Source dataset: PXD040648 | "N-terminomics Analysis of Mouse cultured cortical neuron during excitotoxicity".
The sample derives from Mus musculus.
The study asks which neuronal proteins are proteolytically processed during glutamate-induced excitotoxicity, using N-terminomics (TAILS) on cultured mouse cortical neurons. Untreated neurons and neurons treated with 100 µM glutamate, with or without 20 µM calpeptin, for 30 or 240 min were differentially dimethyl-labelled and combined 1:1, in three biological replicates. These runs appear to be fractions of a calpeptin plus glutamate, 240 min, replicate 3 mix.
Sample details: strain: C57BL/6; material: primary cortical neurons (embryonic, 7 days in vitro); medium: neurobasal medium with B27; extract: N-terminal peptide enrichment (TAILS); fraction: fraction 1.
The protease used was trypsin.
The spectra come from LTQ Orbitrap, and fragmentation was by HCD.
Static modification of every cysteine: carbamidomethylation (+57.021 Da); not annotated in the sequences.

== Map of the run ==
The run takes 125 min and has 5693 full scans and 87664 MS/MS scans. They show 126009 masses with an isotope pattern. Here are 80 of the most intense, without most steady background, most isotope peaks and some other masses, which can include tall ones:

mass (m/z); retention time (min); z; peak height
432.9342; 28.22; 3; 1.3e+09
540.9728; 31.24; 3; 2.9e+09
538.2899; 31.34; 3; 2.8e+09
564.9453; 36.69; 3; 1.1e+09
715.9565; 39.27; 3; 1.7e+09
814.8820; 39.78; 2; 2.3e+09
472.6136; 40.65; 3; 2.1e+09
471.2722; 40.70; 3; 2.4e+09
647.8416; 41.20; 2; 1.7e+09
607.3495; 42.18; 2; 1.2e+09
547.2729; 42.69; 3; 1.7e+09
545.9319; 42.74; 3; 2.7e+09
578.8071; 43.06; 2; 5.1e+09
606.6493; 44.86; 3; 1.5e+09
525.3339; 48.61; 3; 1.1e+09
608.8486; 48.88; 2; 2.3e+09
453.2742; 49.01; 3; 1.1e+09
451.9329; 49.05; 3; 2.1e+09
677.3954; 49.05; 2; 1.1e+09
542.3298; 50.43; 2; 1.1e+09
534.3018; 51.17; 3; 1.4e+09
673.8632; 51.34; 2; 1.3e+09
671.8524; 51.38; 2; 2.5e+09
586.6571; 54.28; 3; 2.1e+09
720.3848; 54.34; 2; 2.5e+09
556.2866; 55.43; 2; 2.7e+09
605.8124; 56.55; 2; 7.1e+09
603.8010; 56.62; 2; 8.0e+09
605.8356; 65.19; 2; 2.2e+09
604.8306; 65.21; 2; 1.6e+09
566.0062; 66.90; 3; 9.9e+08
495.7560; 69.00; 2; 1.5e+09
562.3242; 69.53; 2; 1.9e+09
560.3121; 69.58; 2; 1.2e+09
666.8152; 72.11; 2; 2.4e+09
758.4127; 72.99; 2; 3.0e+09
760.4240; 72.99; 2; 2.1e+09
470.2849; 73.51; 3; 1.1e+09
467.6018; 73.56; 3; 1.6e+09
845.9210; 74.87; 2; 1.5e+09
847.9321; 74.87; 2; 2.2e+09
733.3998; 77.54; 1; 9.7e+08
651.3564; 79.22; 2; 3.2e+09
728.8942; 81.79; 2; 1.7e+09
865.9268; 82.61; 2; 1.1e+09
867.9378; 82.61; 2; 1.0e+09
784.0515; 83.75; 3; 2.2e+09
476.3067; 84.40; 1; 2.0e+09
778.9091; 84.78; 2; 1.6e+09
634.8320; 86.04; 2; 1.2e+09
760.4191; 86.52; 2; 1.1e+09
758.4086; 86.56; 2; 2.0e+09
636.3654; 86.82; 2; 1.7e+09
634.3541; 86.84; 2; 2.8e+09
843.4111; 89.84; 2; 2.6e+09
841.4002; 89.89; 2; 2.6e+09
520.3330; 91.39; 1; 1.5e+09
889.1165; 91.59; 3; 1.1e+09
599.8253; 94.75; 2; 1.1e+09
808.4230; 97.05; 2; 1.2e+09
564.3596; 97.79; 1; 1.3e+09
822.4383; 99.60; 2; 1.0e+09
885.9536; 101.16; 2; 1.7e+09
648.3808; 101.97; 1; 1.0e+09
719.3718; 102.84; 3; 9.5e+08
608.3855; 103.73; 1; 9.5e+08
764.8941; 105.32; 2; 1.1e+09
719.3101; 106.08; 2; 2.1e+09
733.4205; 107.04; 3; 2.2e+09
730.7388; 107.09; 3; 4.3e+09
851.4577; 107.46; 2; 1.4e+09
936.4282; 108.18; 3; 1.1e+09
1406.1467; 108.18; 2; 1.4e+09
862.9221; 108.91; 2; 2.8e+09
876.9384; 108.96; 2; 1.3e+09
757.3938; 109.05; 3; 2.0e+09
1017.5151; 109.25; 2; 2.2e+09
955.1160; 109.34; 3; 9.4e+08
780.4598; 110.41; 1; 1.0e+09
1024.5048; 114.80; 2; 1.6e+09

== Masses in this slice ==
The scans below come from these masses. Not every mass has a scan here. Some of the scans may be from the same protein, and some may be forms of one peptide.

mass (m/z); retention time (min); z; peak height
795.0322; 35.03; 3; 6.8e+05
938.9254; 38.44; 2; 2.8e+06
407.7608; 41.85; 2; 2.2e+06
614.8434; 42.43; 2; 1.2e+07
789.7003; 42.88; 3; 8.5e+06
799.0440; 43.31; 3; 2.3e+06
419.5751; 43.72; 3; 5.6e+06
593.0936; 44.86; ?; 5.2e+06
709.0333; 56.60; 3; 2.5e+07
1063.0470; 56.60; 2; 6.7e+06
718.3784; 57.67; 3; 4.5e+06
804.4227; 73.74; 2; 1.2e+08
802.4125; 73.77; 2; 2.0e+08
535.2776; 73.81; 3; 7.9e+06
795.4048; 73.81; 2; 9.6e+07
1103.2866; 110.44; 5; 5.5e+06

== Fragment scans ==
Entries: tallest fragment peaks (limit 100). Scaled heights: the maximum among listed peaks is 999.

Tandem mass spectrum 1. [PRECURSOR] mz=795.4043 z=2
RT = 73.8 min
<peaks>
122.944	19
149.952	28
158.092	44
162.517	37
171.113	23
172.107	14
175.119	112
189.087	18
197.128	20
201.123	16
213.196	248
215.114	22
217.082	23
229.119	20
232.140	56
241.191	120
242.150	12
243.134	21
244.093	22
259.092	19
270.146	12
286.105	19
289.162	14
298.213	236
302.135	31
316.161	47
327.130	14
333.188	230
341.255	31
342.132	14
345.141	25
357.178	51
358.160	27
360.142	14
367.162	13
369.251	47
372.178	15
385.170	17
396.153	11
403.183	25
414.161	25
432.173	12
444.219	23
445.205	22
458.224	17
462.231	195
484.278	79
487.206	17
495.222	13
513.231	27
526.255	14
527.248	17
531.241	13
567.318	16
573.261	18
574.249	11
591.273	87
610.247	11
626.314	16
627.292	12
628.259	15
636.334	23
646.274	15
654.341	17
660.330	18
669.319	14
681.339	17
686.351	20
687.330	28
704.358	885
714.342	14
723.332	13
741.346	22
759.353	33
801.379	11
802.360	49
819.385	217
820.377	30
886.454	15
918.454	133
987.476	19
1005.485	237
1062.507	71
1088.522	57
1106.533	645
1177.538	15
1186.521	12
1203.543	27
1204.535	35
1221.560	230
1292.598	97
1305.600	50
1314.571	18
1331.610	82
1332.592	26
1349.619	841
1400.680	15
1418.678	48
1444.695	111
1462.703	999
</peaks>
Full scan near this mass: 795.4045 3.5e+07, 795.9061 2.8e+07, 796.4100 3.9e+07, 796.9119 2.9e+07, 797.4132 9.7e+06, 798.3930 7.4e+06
Labelled peaks: no ion series assigned
Interpretation: unknown

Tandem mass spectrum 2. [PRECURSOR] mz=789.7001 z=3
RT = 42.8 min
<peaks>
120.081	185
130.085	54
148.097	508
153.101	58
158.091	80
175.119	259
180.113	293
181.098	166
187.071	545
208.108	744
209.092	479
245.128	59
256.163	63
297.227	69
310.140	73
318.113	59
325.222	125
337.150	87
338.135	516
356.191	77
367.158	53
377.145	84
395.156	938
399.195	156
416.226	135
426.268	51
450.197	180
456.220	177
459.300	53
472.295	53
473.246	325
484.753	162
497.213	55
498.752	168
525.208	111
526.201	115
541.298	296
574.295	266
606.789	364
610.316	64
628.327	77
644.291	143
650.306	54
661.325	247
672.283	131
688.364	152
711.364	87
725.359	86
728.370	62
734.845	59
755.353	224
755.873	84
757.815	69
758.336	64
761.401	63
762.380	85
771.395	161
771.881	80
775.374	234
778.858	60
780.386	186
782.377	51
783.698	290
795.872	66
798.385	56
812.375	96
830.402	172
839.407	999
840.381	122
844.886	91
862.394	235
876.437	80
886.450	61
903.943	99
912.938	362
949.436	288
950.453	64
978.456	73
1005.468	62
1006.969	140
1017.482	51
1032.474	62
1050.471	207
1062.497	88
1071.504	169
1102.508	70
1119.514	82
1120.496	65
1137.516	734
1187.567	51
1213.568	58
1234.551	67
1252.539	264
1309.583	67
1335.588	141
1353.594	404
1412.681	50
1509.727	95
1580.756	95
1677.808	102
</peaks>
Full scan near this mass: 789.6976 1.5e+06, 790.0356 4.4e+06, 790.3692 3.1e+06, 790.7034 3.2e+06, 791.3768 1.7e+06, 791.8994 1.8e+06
Labelled peaks: imm(F) = 120.081, y1-NH3 = 158.091, y1 = 175.119, EG internal = 187.071, b2-H2O = 208.108, b2-NH3 = 209.092, FP internal = 245.128, EGM internal = 318.113, PAK[Dimethyl] internal = 325.222, b3-H2O = 337.150, b3-NH3 = 338.135, b4-NH3 = 395.156, y4-NH3 = 399.195, y4 = 416.226, PAK[Dimethyl]T internal = 426.268, y5-NH3 = 456.220, FPAK[Dimethyl] internal = 472.295, y5 = 473.246, b9-H2O²⁺ = 498.752, b5-H2O = 525.208, b5-NH3 = 526.201, PAK[Dimethyl]TD internal = 541.298, y6 = 574.295, b11-H2O²⁺ = 606.789, PAK[Dimethyl]TDS internal = 628.327, y7-NH3 = 644.291, b12-H2O²⁺ = 650.306, y7 = 661.325, b6-H2O = 672.283, y15²⁺ = 755.353, y8-NH3 = 758.336, y8 = 775.374, y16-NH3²⁺ = 782.377, prec-H2O³⁺ = 783.698, y17-H2O²⁺ = 830.402, y17²⁺ = 839.407, b8-H2O = 840.381, b16-H2O²⁺ = 844.886, y9 = 862.394, y18-H2O²⁺ = 903.943, y18²⁺ = 912.938, y10 = 949.436, y19²⁺ = 978.456, y20²⁺ = 1006.969, y11-H2O = 1032.474, y11 = 1050.471, y21-H2O²⁺ = 1062.497, y21²⁺ = 1071.504, y12-H2O = 1119.514, y12-NH3 = 1120.496, y12 = 1137.516, b11-NH3 = 1213.568, y13-H2O = 1234.551, y13 = 1252.539, y14-H2O = 1335.588, y14 = 1353.594, y15 = 1509.727, y16 = 1580.756, y17 = 1677.808
Interpretation: QPEGMFPAK[Dimethyl]TDSTSSNSTGPSGR
Confidence in the match: 90%

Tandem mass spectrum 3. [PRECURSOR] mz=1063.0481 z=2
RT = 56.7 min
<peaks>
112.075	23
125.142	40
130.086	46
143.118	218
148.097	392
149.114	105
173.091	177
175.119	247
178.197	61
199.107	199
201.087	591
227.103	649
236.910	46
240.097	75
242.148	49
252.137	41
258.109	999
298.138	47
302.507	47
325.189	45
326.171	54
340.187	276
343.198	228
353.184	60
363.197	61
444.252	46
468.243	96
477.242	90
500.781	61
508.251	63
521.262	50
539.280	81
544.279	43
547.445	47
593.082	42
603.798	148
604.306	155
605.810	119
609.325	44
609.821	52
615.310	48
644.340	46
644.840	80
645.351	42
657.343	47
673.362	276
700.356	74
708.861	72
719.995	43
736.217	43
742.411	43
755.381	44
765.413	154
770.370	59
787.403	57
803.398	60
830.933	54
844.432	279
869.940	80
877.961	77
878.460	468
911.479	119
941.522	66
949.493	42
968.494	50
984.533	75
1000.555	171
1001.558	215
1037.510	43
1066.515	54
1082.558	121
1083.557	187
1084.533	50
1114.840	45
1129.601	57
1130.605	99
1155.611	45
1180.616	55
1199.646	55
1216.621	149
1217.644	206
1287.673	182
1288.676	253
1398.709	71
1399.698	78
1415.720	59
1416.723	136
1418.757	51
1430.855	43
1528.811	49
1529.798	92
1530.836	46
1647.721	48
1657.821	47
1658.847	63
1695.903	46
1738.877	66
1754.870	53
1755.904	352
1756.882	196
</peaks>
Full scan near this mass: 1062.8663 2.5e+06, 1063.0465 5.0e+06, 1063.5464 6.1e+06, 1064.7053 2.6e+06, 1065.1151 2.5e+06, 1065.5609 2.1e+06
Labelled peaks: a2 = 173.091, y1 = 175.119, b2 = 201.087, b3-H2O = 240.097, b3 = 258.109, EK[Dimethyl]G-H2O internal = 325.189, IPE internal = 340.187, EK[Dimethyl]G internal = 343.198, b4-H2O = 353.184, y3 = 363.197, b5 = 468.243, y4 = 477.242, PELQA internal = 539.280, y12²⁺ = 644.340, y6 = 673.362, y7-NH3 = 770.370, y7 = 787.403, y8 = 844.432, y16²⁺ = 877.961, y9 = 1000.555, y9+i = 1001.558, y10 = 1129.601, y11 = 1216.621, y12 = 1287.673, y12+i = 1288.676, y13-NH3 = 1398.709, y13 = 1415.720, y14 = 1528.811, y15 = 1657.821, y16 = 1754.870
Interpretation: AEGIPELQASEK[Dimethyl]GNPVNSTR
Confidence in the match: 90%

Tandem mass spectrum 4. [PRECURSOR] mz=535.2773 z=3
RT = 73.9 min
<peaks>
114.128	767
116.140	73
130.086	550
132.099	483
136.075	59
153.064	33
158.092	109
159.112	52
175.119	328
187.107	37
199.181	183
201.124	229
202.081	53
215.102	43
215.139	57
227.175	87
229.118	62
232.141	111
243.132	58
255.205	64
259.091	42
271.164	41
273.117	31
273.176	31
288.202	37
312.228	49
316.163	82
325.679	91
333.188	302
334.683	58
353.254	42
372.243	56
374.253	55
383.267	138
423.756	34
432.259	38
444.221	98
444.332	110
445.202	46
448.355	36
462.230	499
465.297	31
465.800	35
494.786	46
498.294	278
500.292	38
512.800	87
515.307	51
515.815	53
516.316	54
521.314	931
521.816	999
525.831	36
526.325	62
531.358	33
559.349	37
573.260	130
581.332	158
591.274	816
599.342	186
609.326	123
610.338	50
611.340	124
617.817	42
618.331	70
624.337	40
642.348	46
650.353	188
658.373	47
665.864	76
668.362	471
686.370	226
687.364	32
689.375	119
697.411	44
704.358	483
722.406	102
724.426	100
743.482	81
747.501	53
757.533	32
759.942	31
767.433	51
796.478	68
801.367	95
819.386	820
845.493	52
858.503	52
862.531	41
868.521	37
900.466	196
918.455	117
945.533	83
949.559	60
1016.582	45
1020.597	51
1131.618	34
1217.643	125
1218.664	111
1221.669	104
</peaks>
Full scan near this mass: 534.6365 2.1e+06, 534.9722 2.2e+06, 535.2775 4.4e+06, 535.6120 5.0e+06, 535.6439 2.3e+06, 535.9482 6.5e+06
Labelled peaks: a1 = 114.128, y1-NH3 = 158.092, SV-CO internal = 159.112, y1 = 175.119, SV internal = 187.107, DL-CO internal = 201.124, VD internal = 215.102, LE-CO internal = 215.139, DL internal = 229.118, y2 = 232.141, LE internal = 243.132, b2 = 255.205, EE internal = 259.091, b3 = 312.228, y3-NH3 = 316.163, y3 = 333.188, b4 = 383.267, y4-H2O = 444.221, y4-NH3 = 445.202, y4 = 462.230, b5 = 498.294, y5-H2O = 573.260, b6-H2O = 581.332, y5 = 591.274, b6 = 599.342, a7 = 658.373, b7-H2O = 668.362, b7 = 686.370, y6 = 704.358, b8-H2O = 767.433, y7-H2O = 801.367, y7 = 819.386, b9 = 900.466, y8 = 918.455
Interpretation: [Dimethyl]-ILGADTSVDLEETGR
Confidence in the match: 90%

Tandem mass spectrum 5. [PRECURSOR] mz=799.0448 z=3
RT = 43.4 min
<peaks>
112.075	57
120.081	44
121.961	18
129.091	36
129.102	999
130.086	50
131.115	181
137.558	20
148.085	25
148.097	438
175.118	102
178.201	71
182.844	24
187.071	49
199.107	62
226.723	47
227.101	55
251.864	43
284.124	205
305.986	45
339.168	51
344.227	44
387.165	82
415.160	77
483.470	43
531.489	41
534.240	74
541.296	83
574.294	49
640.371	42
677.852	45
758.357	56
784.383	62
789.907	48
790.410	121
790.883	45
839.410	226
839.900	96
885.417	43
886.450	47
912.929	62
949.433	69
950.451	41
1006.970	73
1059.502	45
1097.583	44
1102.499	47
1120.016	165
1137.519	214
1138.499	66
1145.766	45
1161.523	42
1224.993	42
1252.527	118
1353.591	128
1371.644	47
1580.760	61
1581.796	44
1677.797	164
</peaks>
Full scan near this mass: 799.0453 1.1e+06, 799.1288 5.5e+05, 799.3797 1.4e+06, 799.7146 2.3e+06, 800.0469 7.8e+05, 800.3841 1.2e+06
Against scan 2, this peptide measures about 28.03 Da heavier. Shared peaks include scan 2's y12, y13, y14, y16, y17, y17²⁺, y18²⁺ and y20²⁺.
Labelled peaks: imm(F) = 120.081, a1 = 129.102, y1 = 175.118, EG internal = 187.071, PE-CO internal = 199.107, PE internal = 227.101, PEG internal = 284.124, PAK[Dimethyl]TD internal = 541.296, y6 = 574.294, y8-NH3 = 758.357, y16²⁺ = 790.883, y17²⁺ = 839.410, y18²⁺ = 912.929, y10 = 949.433, y20²⁺ = 1006.970, b22-NH3²⁺ = 1102.499, y22²⁺ = 1120.016, y12 = 1137.519, y13 = 1252.527, y14 = 1353.591, y16 = 1580.760, y17 = 1677.797
Interpretation: [Dimethyl]-QPEGMFPAK[Dimethyl]TDSTSSNSTGPSGR
Confidence in the match: 90%

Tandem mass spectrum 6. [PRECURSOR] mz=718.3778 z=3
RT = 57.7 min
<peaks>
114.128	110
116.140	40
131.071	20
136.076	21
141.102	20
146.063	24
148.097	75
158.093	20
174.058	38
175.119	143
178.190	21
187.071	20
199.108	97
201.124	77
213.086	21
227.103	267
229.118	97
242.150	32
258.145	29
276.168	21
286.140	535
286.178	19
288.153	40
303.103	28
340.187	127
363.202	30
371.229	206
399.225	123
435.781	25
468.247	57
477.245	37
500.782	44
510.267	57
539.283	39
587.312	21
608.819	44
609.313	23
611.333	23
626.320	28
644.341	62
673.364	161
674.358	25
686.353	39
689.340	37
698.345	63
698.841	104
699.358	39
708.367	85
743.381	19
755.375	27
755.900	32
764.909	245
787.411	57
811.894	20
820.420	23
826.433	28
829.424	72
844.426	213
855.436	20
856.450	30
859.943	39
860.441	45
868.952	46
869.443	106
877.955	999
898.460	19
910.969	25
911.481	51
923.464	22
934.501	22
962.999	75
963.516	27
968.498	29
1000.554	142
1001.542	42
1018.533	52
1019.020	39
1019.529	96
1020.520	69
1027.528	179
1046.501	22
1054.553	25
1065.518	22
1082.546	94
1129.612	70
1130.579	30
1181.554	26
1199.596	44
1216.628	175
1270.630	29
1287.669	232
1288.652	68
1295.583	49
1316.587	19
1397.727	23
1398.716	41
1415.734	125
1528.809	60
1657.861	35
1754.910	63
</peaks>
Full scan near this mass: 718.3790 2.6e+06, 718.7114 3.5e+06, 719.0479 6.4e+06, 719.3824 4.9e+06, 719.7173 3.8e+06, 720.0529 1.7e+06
Relative to scan 3, this peptide measures about 28.03 Da heavier. Recurring here: scan 3's y9, y10, y11, y12, y12²⁺, y13, y14 and y16²⁺. Moved by the same mass: scan 3's b2 to 229.118, b3 to 286.140.
Labelled peaks: y1-NH3 = 158.093, y1 = 175.119, EG internal = 187.071, PE-CO internal = 199.108, a2 = 201.124, PE internal = 227.103, b2 = 229.118, LQ internal = 242.150, a3 = 258.145, y2 = 276.168, b3 = 286.140, EK[Dimethyl] internal = 286.178, IPE internal = 340.187, y3 = 363.202, a4 = 371.229, b4 = 399.225, PELQ internal = 468.247, y4 = 477.245, y9²⁺ = 500.782, PELQA internal = 539.283, y11²⁺ = 608.819, PELQAS internal = 626.320, y12²⁺ = 644.341, y6 = 673.364, y13-H2O²⁺ = 699.358, y13²⁺ = 708.367, y14-H2O²⁺ = 755.900, y14²⁺ = 764.909, y7 = 787.411, y15-H2O²⁺ = 820.420, y15²⁺ = 829.424, y8 = 844.426, y16-H2O²⁺ = 868.952, y16-NH3²⁺ = 869.443, y16²⁺ = 877.955, y17²⁺ = 934.501, y18²⁺ = 962.999, y9 = 1000.554, y19-H2O²⁺ = 1018.533, y19-NH3²⁺ = 1019.020, y19²⁺ = 1027.528, y10 = 1129.612, y11-NH3 = 1199.596, y11 = 1216.628, y12-NH3 = 1270.630, y12 = 1287.669, y13-H2O = 1397.727, y13-NH3 = 1398.716, y13 = 1415.734, y14 = 1528.809, y15 = 1657.861, y16 = 1754.910
Interpretation: [Dimethyl]-AEGIPELQASEK[Dimethyl]GNPVNSTR
Confidence in the match: 90%

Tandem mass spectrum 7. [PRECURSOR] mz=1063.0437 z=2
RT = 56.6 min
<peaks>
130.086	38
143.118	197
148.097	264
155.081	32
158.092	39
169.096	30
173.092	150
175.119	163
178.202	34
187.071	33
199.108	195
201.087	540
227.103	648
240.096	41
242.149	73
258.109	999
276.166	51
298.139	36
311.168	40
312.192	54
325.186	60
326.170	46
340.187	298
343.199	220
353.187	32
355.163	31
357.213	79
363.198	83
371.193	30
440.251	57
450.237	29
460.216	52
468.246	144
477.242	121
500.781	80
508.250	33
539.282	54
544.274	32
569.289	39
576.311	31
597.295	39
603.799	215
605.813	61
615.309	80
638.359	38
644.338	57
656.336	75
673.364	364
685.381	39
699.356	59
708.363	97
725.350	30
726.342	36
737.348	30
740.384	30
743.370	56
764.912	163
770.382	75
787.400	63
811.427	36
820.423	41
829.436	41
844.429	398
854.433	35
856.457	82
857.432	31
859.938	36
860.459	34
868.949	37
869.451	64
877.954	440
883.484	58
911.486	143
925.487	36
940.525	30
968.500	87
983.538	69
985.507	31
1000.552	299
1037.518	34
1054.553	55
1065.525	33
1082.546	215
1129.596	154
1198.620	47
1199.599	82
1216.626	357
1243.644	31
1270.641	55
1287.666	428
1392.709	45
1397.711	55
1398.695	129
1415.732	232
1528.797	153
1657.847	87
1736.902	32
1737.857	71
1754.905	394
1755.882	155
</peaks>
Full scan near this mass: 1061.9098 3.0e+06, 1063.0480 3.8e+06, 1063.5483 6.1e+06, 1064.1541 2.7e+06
The same precursor as scan 3 and at about the same time. Recurring here: that scan's y11, y12, y12²⁺, y13, y14, y15, y16 and y16²⁺.
Labelled peaks: y1-NH3 = 158.092, a2 = 173.092, y1 = 175.119, EG internal = 187.071, PE-CO internal = 199.108, b2 = 201.087, PE internal = 227.103, b3-H2O = 240.096, LQ internal = 242.149, b3 = 258.109, y2 = 276.166, IPE internal = 340.187, a4 = 343.199, b4-H2O = 353.187, y3 = 363.198, b4 = 371.193, a5 = 440.251, b5-H2O = 450.237, y4-NH3 = 460.216, b5 = 468.246, y4 = 477.242, PELQA internal = 539.282, a6 = 569.289, y5 = 576.311, b6 = 597.295, y12²⁺ = 644.338, y6-NH3 = 656.336, y6 = 673.364, y13-H2O²⁺ = 699.356, y13²⁺ = 708.363, y14²⁺ = 764.912, y7-NH3 = 770.382, y7 = 787.400, b8-H2O = 820.423, y15²⁺ = 829.436, y8 = 844.429, y16-H2O²⁺ = 868.949, y16-NH3²⁺ = 869.451, y16²⁺ = 877.954, y17-H2O²⁺ = 925.487, y9-NH3 = 983.538, y9 = 1000.552, y10 = 1129.596, y11-H2O = 1198.620, y11-NH3 = 1199.599, y11 = 1216.626, y12-NH3 = 1270.641, y12 = 1287.666, y13-H2O = 1397.711, y13-NH3 = 1398.695, y13 = 1415.732, y14 = 1528.797, y15 = 1657.847, y16-H2O = 1736.902, y16 = 1754.905
Interpretation: AEGIPELQASEK[Dimethyl]GNPVNSTR
Confidence in the match: 90%

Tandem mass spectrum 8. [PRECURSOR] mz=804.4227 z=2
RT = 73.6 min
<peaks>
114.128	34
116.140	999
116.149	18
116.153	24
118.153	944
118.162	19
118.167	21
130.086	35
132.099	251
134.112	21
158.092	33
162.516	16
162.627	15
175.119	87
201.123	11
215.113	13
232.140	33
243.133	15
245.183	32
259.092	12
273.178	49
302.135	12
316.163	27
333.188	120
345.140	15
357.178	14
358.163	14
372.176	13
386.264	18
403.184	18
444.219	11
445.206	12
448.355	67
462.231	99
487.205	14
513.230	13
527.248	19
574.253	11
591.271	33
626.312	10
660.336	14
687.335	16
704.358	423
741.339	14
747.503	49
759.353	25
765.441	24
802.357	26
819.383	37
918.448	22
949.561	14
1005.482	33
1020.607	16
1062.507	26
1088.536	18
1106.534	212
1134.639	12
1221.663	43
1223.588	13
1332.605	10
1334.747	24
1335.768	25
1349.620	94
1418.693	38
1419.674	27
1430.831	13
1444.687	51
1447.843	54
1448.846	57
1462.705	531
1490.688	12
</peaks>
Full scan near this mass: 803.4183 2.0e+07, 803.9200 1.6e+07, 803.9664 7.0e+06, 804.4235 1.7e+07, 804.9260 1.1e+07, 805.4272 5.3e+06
Against scan 4, the neutral mass is about 4.02 Da heavier. Recurring here: scan 4's y1, y2, y3, y4, y5, y6, y7 and y8.
Labelled peaks: a1 = 118.153, y1-NH3 = 158.092, y1 = 175.119, y2-NH3 = 215.113, y2 = 232.140, LE internal = 243.133, EE internal = 259.092, SVD internal = 302.135, y3-NH3 = 316.163, y3 = 333.188, GADT internal = 345.140, LGAD internal = 357.178, DLE internal = 358.163, LEE internal = 372.176, DTSV internal = 403.184, y4-H2O = 444.219, y4-NH3 = 445.206, y4 = 462.231, DLEE internal = 487.205, y5-NH3 = 574.253, y5 = 591.271, y6-NH3 = 687.335, y6 = 704.358, y7-NH3 = 802.357, y7 = 819.383, y8 = 918.448, y9 = 1005.482, y10 = 1106.534, y13 = 1349.620, y14-H2O = 1444.687, y14 = 1462.705
Interpretation: [Dimethyl:2H(4)]-ILGADTSVDLEETGR
Confidence in the match: 90%

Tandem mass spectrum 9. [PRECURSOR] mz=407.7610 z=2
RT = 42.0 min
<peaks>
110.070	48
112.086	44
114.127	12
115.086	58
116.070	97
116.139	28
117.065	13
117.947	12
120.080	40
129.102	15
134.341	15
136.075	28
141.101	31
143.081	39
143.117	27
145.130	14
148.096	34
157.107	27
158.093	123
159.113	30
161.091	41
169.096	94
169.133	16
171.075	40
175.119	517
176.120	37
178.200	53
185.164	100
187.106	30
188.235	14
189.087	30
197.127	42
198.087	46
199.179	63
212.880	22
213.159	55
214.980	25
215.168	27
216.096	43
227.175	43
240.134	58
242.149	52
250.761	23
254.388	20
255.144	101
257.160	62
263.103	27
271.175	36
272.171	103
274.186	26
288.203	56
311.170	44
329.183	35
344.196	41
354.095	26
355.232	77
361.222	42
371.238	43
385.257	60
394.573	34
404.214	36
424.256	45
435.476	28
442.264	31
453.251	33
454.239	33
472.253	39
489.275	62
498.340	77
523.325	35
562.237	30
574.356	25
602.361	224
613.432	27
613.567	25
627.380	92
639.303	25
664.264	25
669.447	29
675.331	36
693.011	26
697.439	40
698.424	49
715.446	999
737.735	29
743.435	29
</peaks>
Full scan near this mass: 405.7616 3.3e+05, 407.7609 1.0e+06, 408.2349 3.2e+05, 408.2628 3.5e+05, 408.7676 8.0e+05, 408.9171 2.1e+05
Labelled peaks: imm(R-NH3) = 112.086, y1-H2O = 157.107, y1-NH3 = 158.093, SV-CO internal = 159.113, SV-H2O internal = 169.096, y1 = 175.119, a2 = 185.164, SV internal = 187.106, QS-H2O internal = 198.087, LL-CO internal = 199.179, b2 = 213.159, QS internal = 216.096, LL internal = 227.175, LQ internal = 242.149, y2-NH3 = 257.160, y2 = 274.186, LQS-H2O internal = 311.170, LQS internal = 329.183, y3-NH3 = 344.196, LLQ internal = 355.232, y3 = 361.222, LLQS internal = 442.264, y4-NH3 = 472.253, y4 = 489.275, b5-H2O = 523.325, y5 = 602.361, y6-H2O = 697.439, y6-NH3 = 698.424, y6 = 715.446
Interpretation: [Dimethyl]-ALLQSVR
Confidence in the match: 90%

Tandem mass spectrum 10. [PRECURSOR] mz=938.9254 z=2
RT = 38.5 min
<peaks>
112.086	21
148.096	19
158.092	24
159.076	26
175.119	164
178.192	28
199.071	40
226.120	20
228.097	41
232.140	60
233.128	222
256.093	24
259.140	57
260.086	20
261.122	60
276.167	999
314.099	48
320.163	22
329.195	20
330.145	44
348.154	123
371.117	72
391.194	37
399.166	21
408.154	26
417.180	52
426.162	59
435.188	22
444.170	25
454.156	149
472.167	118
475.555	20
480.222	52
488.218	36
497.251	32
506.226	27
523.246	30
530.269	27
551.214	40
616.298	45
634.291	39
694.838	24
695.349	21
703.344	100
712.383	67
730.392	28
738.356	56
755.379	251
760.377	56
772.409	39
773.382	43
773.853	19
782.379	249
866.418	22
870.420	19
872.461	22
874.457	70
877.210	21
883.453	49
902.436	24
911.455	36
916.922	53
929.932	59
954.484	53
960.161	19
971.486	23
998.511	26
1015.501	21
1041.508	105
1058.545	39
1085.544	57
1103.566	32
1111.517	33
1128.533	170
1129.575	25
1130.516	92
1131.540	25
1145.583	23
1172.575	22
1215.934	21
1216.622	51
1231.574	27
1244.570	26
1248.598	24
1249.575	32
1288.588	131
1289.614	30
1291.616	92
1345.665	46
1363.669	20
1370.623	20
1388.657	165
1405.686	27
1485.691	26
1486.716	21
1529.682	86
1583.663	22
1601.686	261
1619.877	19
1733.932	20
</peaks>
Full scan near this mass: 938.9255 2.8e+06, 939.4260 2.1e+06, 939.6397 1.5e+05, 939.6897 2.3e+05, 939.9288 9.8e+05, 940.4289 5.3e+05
Labelled peaks: imm(R-NH3) = 112.086, y1-NH3 = 158.092, GT internal = 159.076, y1 = 175.119, b2 = 199.071, QP internal = 226.120, PY-CO internal = 233.128, y2-NH3 = 259.140, SDG internal = 260.086, PY internal = 261.122, y2 = 276.167, b3 = 314.099, PYS-H2O internal = 330.145, PYS internal = 348.154, b4 = 371.117, y3 = 391.194, PYSS internal = 435.188, a5 = 444.170, b5-H2O = 454.156, b5 = 472.167, PYSSA internal = 506.226, y4-NH3 = 530.269, b6-H2O = 551.214, y12-NH3²⁺ = 694.838, y12²⁺ = 703.344, y6-NH3 = 755.379, y6 = 772.409, y14-H2O²⁺ = 773.382, y14-NH3²⁺ = 773.853, y14²⁺ = 782.379, y7-NH3 = 883.453, prec-H2O²⁺ = 929.932, y8-NH3 = 954.484, y8 = 971.486, y9-NH3 = 1041.508, y9 = 1058.545, y10-NH3 = 1128.533, y10 = 1145.583, y11-NH3 = 1291.616, y12-NH3 = 1388.657, y12 = 1405.686, b15-H2O = 1583.663, b15 = 1601.686
Interpretation: [Gln->pyro-Glu]-QSDGTPYSSAQPQRDTR
Confidence in the match: 99%

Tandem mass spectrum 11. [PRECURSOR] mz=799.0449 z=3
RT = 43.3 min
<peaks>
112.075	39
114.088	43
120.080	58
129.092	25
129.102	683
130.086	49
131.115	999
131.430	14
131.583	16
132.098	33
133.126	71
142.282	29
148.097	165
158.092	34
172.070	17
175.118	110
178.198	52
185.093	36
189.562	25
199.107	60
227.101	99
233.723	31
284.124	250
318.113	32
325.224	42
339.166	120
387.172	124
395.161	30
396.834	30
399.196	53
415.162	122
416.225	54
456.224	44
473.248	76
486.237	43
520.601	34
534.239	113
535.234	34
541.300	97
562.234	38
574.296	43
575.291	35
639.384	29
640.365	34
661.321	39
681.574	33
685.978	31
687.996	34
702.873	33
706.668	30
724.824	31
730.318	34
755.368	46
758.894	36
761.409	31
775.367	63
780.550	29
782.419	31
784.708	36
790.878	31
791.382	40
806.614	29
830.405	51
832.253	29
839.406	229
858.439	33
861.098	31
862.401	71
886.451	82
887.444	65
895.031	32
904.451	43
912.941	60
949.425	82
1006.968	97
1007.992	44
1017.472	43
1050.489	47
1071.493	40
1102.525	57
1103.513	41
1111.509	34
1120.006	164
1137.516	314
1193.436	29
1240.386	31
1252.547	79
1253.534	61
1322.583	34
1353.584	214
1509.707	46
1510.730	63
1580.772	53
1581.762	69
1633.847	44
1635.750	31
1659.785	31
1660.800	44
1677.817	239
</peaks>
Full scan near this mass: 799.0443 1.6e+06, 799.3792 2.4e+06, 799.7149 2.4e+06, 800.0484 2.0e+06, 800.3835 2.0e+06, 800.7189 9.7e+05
The same precursor as scan 5 and at about the same time. Shared peaks include scan 5's y14, y16, y16²⁺, y17, y17²⁺, y18²⁺, y20²⁺ and y22²⁺.
Labelled peaks: imm(F) = 120.080, a1 = 129.102, y1-NH3 = 158.092, y1 = 175.118, PS internal = 185.093, PE-CO internal = 199.107, PE internal = 227.101, PEG internal = 284.124, EGM internal = 318.113, PAK[Dimethyl] internal = 325.224, y4-NH3 = 399.196, PEGM internal = 415.162, y4 = 416.225, y5-NH3 = 456.224, y5 = 473.248, PAK[Dimethyl]TD internal = 541.300, PEGMF internal = 562.234, y6 = 574.296, y7 = 661.321, y15²⁺ = 755.368, y8 = 775.367, y16²⁺ = 790.878, y16²⁺+i = 791.382, y17-H2O²⁺ = 830.405, y17²⁺ = 839.406, y9 = 862.401, y18²⁺ = 912.941, y10 = 949.425, y20²⁺ = 1006.968, y11 = 1050.489, y21²⁺ = 1071.493, y22-NH3²⁺ = 1111.509, y22²⁺ = 1120.006, y12 = 1137.516, y13 = 1252.547, y14 = 1353.584, y15 = 1509.707, y16 = 1580.772, y16+i = 1581.762, y17-H2O = 1659.785, y17-NH3 = 1660.800, y17 = 1677.817
Interpretation: [Dimethyl]-QPEGMFPAK[Dimethyl]TDSTSSNSTGPSGR
Confidence in the match: 90%

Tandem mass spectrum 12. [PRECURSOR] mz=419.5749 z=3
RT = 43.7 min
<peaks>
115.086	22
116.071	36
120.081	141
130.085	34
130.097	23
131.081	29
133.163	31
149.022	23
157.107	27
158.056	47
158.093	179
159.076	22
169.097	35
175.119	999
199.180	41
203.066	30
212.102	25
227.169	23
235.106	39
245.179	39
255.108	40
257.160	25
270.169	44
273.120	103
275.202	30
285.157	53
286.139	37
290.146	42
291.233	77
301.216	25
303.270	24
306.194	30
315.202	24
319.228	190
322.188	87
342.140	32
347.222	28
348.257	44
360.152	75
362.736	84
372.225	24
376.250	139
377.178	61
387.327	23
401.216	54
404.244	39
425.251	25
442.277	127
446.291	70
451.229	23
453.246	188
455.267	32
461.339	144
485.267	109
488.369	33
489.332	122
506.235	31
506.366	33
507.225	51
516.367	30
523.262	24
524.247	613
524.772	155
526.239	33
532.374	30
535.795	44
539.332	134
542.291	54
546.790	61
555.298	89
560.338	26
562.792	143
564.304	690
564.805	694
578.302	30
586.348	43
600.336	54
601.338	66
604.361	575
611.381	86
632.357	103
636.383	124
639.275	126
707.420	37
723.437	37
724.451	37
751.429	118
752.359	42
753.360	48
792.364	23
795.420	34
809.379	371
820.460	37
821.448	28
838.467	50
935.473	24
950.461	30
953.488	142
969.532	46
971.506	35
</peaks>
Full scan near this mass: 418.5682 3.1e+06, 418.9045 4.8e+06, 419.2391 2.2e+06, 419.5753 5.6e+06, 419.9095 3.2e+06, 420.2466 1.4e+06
Labelled peaks: y1-H2O = 157.107, y1-NH3 = 158.093, y1 = 175.119, a3 = 257.160, y5²⁺ = 270.169, b3 = 285.157, y4-NH3 = 425.251, y4 = 442.277, b5 = 453.246, y5 = 539.332, y6 = 636.383, y7 = 707.420
Interpretation: [Dimethyl]-QGAPAPAPPPAVR
Confidence in the match: 90%

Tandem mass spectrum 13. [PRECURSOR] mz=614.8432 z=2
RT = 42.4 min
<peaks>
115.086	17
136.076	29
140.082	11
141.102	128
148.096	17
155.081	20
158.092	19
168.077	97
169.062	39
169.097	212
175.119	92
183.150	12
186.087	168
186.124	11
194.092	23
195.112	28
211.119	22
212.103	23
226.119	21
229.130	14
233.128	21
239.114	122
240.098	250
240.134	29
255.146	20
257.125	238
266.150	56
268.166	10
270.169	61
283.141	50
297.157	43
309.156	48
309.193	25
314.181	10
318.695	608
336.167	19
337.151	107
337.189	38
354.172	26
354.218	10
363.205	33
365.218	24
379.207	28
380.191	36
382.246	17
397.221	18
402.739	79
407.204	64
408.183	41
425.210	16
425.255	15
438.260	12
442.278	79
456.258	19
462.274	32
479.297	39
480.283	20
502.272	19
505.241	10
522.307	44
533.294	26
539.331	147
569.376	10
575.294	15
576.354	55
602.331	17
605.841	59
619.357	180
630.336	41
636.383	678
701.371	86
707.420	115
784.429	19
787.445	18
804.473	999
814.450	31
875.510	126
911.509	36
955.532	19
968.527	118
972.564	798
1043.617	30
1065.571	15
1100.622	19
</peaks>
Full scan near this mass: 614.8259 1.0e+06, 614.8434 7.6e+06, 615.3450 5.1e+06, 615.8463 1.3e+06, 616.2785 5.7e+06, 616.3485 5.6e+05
Relative to scan 12, the neutral mass is about 28.03 Da lighter. Recurring here: scan 12's y1, y4, y5, y6 and y7. Shifted by that mass: scan 12's b3 to 257.125.
Labelled peaks: AP-CO internal = 141.102, a2 = 158.092, b2-H2O = 168.077, b2-NH3 = 169.062, AP internal = 169.097, y1 = 175.119, b2 = 186.087, PP internal = 195.112, GAP internal = 226.119, a3 = 229.130, b3-H2O = 239.114, b3-NH3 = 240.098, APA internal = 240.134, b3 = 257.125, PAP internal = 266.150, PAV internal = 268.166, GAPA internal = 297.157, y6²⁺ = 318.695, b4-H2O = 336.167, b4-NH3 = 337.151, APAP internal = 337.189, y7²⁺ = 354.218, PAPP internal = 363.205, PPAV internal = 365.218, y8²⁺ = 402.739, b5-H2O = 407.204, b5-NH3 = 408.183, y4-NH3 = 425.255, y9²⁺ = 438.260, y4 = 442.278, PPPAV internal = 462.274, b6-NH3 = 505.241, y11²⁺ = 522.307, y5 = 539.331, b7-H2O = 575.294, prec-H2O²⁺ = 605.841, y6-NH3 = 619.357, y6 = 636.383, y7 = 707.420, y8-NH3 = 787.445, y8 = 804.473, y9 = 875.510, y10-NH3 = 955.532, y10 = 972.564, y12 = 1100.622
Interpretation: QGAPAPAPPPAVR
Confidence in the match: 99%

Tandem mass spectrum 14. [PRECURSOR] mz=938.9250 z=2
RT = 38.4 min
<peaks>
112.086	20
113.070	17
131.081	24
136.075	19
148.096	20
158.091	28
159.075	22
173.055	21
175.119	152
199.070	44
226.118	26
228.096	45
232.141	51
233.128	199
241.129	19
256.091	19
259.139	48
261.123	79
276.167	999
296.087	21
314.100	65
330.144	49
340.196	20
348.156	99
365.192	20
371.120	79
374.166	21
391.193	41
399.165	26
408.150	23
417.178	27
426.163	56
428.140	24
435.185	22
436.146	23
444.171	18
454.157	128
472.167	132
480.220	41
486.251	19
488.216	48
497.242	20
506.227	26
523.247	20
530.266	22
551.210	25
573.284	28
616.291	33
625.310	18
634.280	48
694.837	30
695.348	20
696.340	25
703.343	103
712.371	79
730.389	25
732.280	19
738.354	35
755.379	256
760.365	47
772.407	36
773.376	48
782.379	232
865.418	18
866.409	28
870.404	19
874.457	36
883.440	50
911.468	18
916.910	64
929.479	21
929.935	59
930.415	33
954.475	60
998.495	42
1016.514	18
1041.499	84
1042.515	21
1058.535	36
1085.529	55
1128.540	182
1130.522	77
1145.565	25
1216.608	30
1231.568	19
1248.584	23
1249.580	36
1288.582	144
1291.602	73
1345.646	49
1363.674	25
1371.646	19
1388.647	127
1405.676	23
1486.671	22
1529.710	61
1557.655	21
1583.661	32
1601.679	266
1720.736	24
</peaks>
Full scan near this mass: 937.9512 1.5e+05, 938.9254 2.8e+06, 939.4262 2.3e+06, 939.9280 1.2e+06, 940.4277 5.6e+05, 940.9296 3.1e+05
The same precursor as scan 10 and at about the same time. Recurring here: scan 10's y2, y3, y6, y9, y10, y12, y12²⁺ and y14²⁺.
Labelled peaks: imm(R-NH3) = 112.086, GT-CO internal = 131.081, imm(Y) = 136.075, y1-NH3 = 158.091, GT internal = 159.075, DG internal = 173.055, y1 = 175.119, b2 = 199.070, QP internal = 226.118, PY-CO internal = 233.128, y2-NH3 = 259.139, PY internal = 261.123, y2 = 276.167, b3-H2O = 296.087, b3 = 314.100, PYS-H2O internal = 330.144, PYS internal = 348.156, b4 = 371.120, y3-NH3 = 374.166, y3 = 391.193, PYSS internal = 435.185, a5 = 444.171, b5-H2O = 454.157, b5 = 472.167, y8²⁺ = 486.251, PYSSA internal = 506.227, y4-NH3 = 530.266, b6-H2O = 551.210, y10²⁺ = 573.284, PYSSAQ internal = 634.280, y12-NH3²⁺ = 694.837, y12²⁺ = 703.343, b7 = 732.280, y6-NH3 = 755.379, y6 = 772.407, y14-H2O²⁺ = 773.376, y14²⁺ = 782.379, y7-NH3 = 883.440, prec-NH3²⁺ = 930.415, y8-NH3 = 954.475, y9-NH3 = 1041.499, y9 = 1058.535, y10-NH3 = 1128.540, y10 = 1145.565, y11-NH3 = 1291.602, y12-NH3 = 1388.647, y12 = 1405.676, b15-H2O = 1583.661, b15 = 1601.679
Interpretation: [Gln->pyro-Glu]-QSDGTPYSSAQPQRDTR
Confidence in the match: 99%

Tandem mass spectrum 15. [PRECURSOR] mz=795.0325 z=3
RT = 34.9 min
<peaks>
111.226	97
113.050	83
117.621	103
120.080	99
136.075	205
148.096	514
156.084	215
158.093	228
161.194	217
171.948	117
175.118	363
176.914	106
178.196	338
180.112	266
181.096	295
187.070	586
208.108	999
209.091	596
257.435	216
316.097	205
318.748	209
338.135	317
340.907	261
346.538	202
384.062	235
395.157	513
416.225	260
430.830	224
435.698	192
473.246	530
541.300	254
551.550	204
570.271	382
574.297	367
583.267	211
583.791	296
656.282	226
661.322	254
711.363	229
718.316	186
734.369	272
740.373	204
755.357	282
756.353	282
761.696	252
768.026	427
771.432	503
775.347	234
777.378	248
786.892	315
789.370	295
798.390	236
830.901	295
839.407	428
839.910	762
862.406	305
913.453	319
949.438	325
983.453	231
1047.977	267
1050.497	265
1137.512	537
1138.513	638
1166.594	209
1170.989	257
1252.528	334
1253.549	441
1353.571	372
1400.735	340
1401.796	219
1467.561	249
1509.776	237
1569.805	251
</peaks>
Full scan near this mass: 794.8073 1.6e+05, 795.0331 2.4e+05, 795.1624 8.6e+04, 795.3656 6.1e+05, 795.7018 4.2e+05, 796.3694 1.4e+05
Labelled peaks: no ion series assigned
Interpretation: unknown

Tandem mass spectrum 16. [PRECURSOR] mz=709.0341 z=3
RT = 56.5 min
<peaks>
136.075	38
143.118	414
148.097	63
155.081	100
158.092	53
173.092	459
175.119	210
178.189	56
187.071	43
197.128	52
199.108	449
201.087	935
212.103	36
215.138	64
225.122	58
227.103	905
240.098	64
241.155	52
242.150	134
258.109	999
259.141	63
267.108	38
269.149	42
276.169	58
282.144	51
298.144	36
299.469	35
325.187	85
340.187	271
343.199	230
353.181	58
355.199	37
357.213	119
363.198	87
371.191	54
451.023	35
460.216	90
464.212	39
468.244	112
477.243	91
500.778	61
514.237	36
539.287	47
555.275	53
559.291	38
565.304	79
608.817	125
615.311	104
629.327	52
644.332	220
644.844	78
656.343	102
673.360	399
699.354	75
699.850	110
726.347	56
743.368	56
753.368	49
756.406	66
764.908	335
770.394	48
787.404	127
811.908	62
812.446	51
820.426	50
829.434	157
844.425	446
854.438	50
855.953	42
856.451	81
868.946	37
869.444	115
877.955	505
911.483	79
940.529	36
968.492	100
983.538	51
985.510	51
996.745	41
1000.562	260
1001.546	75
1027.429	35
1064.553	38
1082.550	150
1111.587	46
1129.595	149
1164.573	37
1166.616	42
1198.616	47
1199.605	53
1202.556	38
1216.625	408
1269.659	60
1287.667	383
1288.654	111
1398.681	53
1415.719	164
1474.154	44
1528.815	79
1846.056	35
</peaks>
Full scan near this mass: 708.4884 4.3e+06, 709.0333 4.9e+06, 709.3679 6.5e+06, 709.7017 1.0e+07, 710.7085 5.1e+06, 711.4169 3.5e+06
Same neutral mass as scan 3, in a different charge state and at about the same time. Recurring here: that scan's y9, y10, y11, y12, y12²⁺, y13, y14 and y16²⁺.
Labelled peaks: y1-NH3 = 158.092, a2 = 173.092, y1 = 175.119, EG internal = 187.071, PV internal = 197.128, PE-CO internal = 199.108, b2 = 201.087, NP internal = 212.103, PE internal = 227.103, b3-H2O = 240.098, LQ internal = 242.150, b3 = 258.109, y2-NH3 = 259.141, y2 = 276.169, IPE internal = 340.187, a4 = 343.199, b4-H2O = 353.181, y3 = 363.198, b4 = 371.191, y4-NH3 = 460.216, b5 = 468.244, y4 = 477.243, y9²⁺ = 500.778, y5-NH3 = 559.291, y10²⁺ = 565.304, y11²⁺ = 608.817, y12²⁺ = 644.332, y6-NH3 = 656.343, y6 = 673.360, y13-H2O²⁺ = 699.354, y13-NH3²⁺ = 699.850, y14²⁺ = 764.908, y7 = 787.404, b8-H2O = 820.426, y15²⁺ = 829.434, y8 = 844.425, y16-H2O²⁺ = 868.946, y16-NH3²⁺ = 869.444, y16²⁺ = 877.955, y9-NH3 = 983.538, y9 = 1000.562, y10-H2O = 1111.587, y10 = 1129.595, y11-H2O = 1198.616, y11-NH3 = 1199.605, y11 = 1216.625, y12-H2O = 1269.659, y12 = 1287.667, y13-NH3 = 1398.681, y13 = 1415.719, y14 = 1528.815
Interpretation: AEGIPELQASEK[Dimethyl]GNPVNSTR
Confidence in the match: 90%

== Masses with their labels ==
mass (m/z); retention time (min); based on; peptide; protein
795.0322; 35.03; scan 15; unlabelled; -
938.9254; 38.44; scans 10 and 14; [Gln->pyro-Glu]-QSDGTPYSSAQPQRDTR; Gprin1
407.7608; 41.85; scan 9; [Dimethyl]-ALLQSVR; Gprin1
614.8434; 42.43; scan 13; QGAPAPAPPPAVR; Gprin1
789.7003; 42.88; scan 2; QPEGMFPAK[Dimethyl]TDSTSSNSTGPSGR; Gprin1
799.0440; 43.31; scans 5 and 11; [Dimethyl]-QPEGMFPAK[Dimethyl]TDSTSSNSTGPSGR; Gprin1
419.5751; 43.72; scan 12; [Dimethyl]-QGAPAPAPPPAVR; Gprin1
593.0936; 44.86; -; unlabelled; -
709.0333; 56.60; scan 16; AEGIPELQASEK[Dimethyl]GNPVNSTR; Gprin1
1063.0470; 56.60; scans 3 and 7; AEGIPELQASEK[Dimethyl]GNPVNSTR; Gprin1
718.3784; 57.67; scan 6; [Dimethyl]-AEGIPELQASEK[Dimethyl]GNPVNSTR; Gprin1
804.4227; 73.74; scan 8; [Dimethyl:2H(4)]-ILGADTSVDLEETGR; Atp5f1a
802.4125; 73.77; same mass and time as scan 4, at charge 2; [Dimethyl]-ILGADTSVDLEETGR; Atp5f1a
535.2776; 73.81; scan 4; [Dimethyl]-ILGADTSVDLEETGR; Atp5f1a
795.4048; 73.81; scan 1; unlabelled; -
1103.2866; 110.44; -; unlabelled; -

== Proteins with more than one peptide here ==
- Scans 2, 3, 5, 6, 7, 9, 10, 11, 12, 13, 14 and 16: 5 peptides of G protein-regulated inducer of neurite outgrowth 1 (Gprin1, Q3UNH4). These scans cover residues 334-356, 531-550, 648-664, 874-886 and 913-919 of its 932 residues.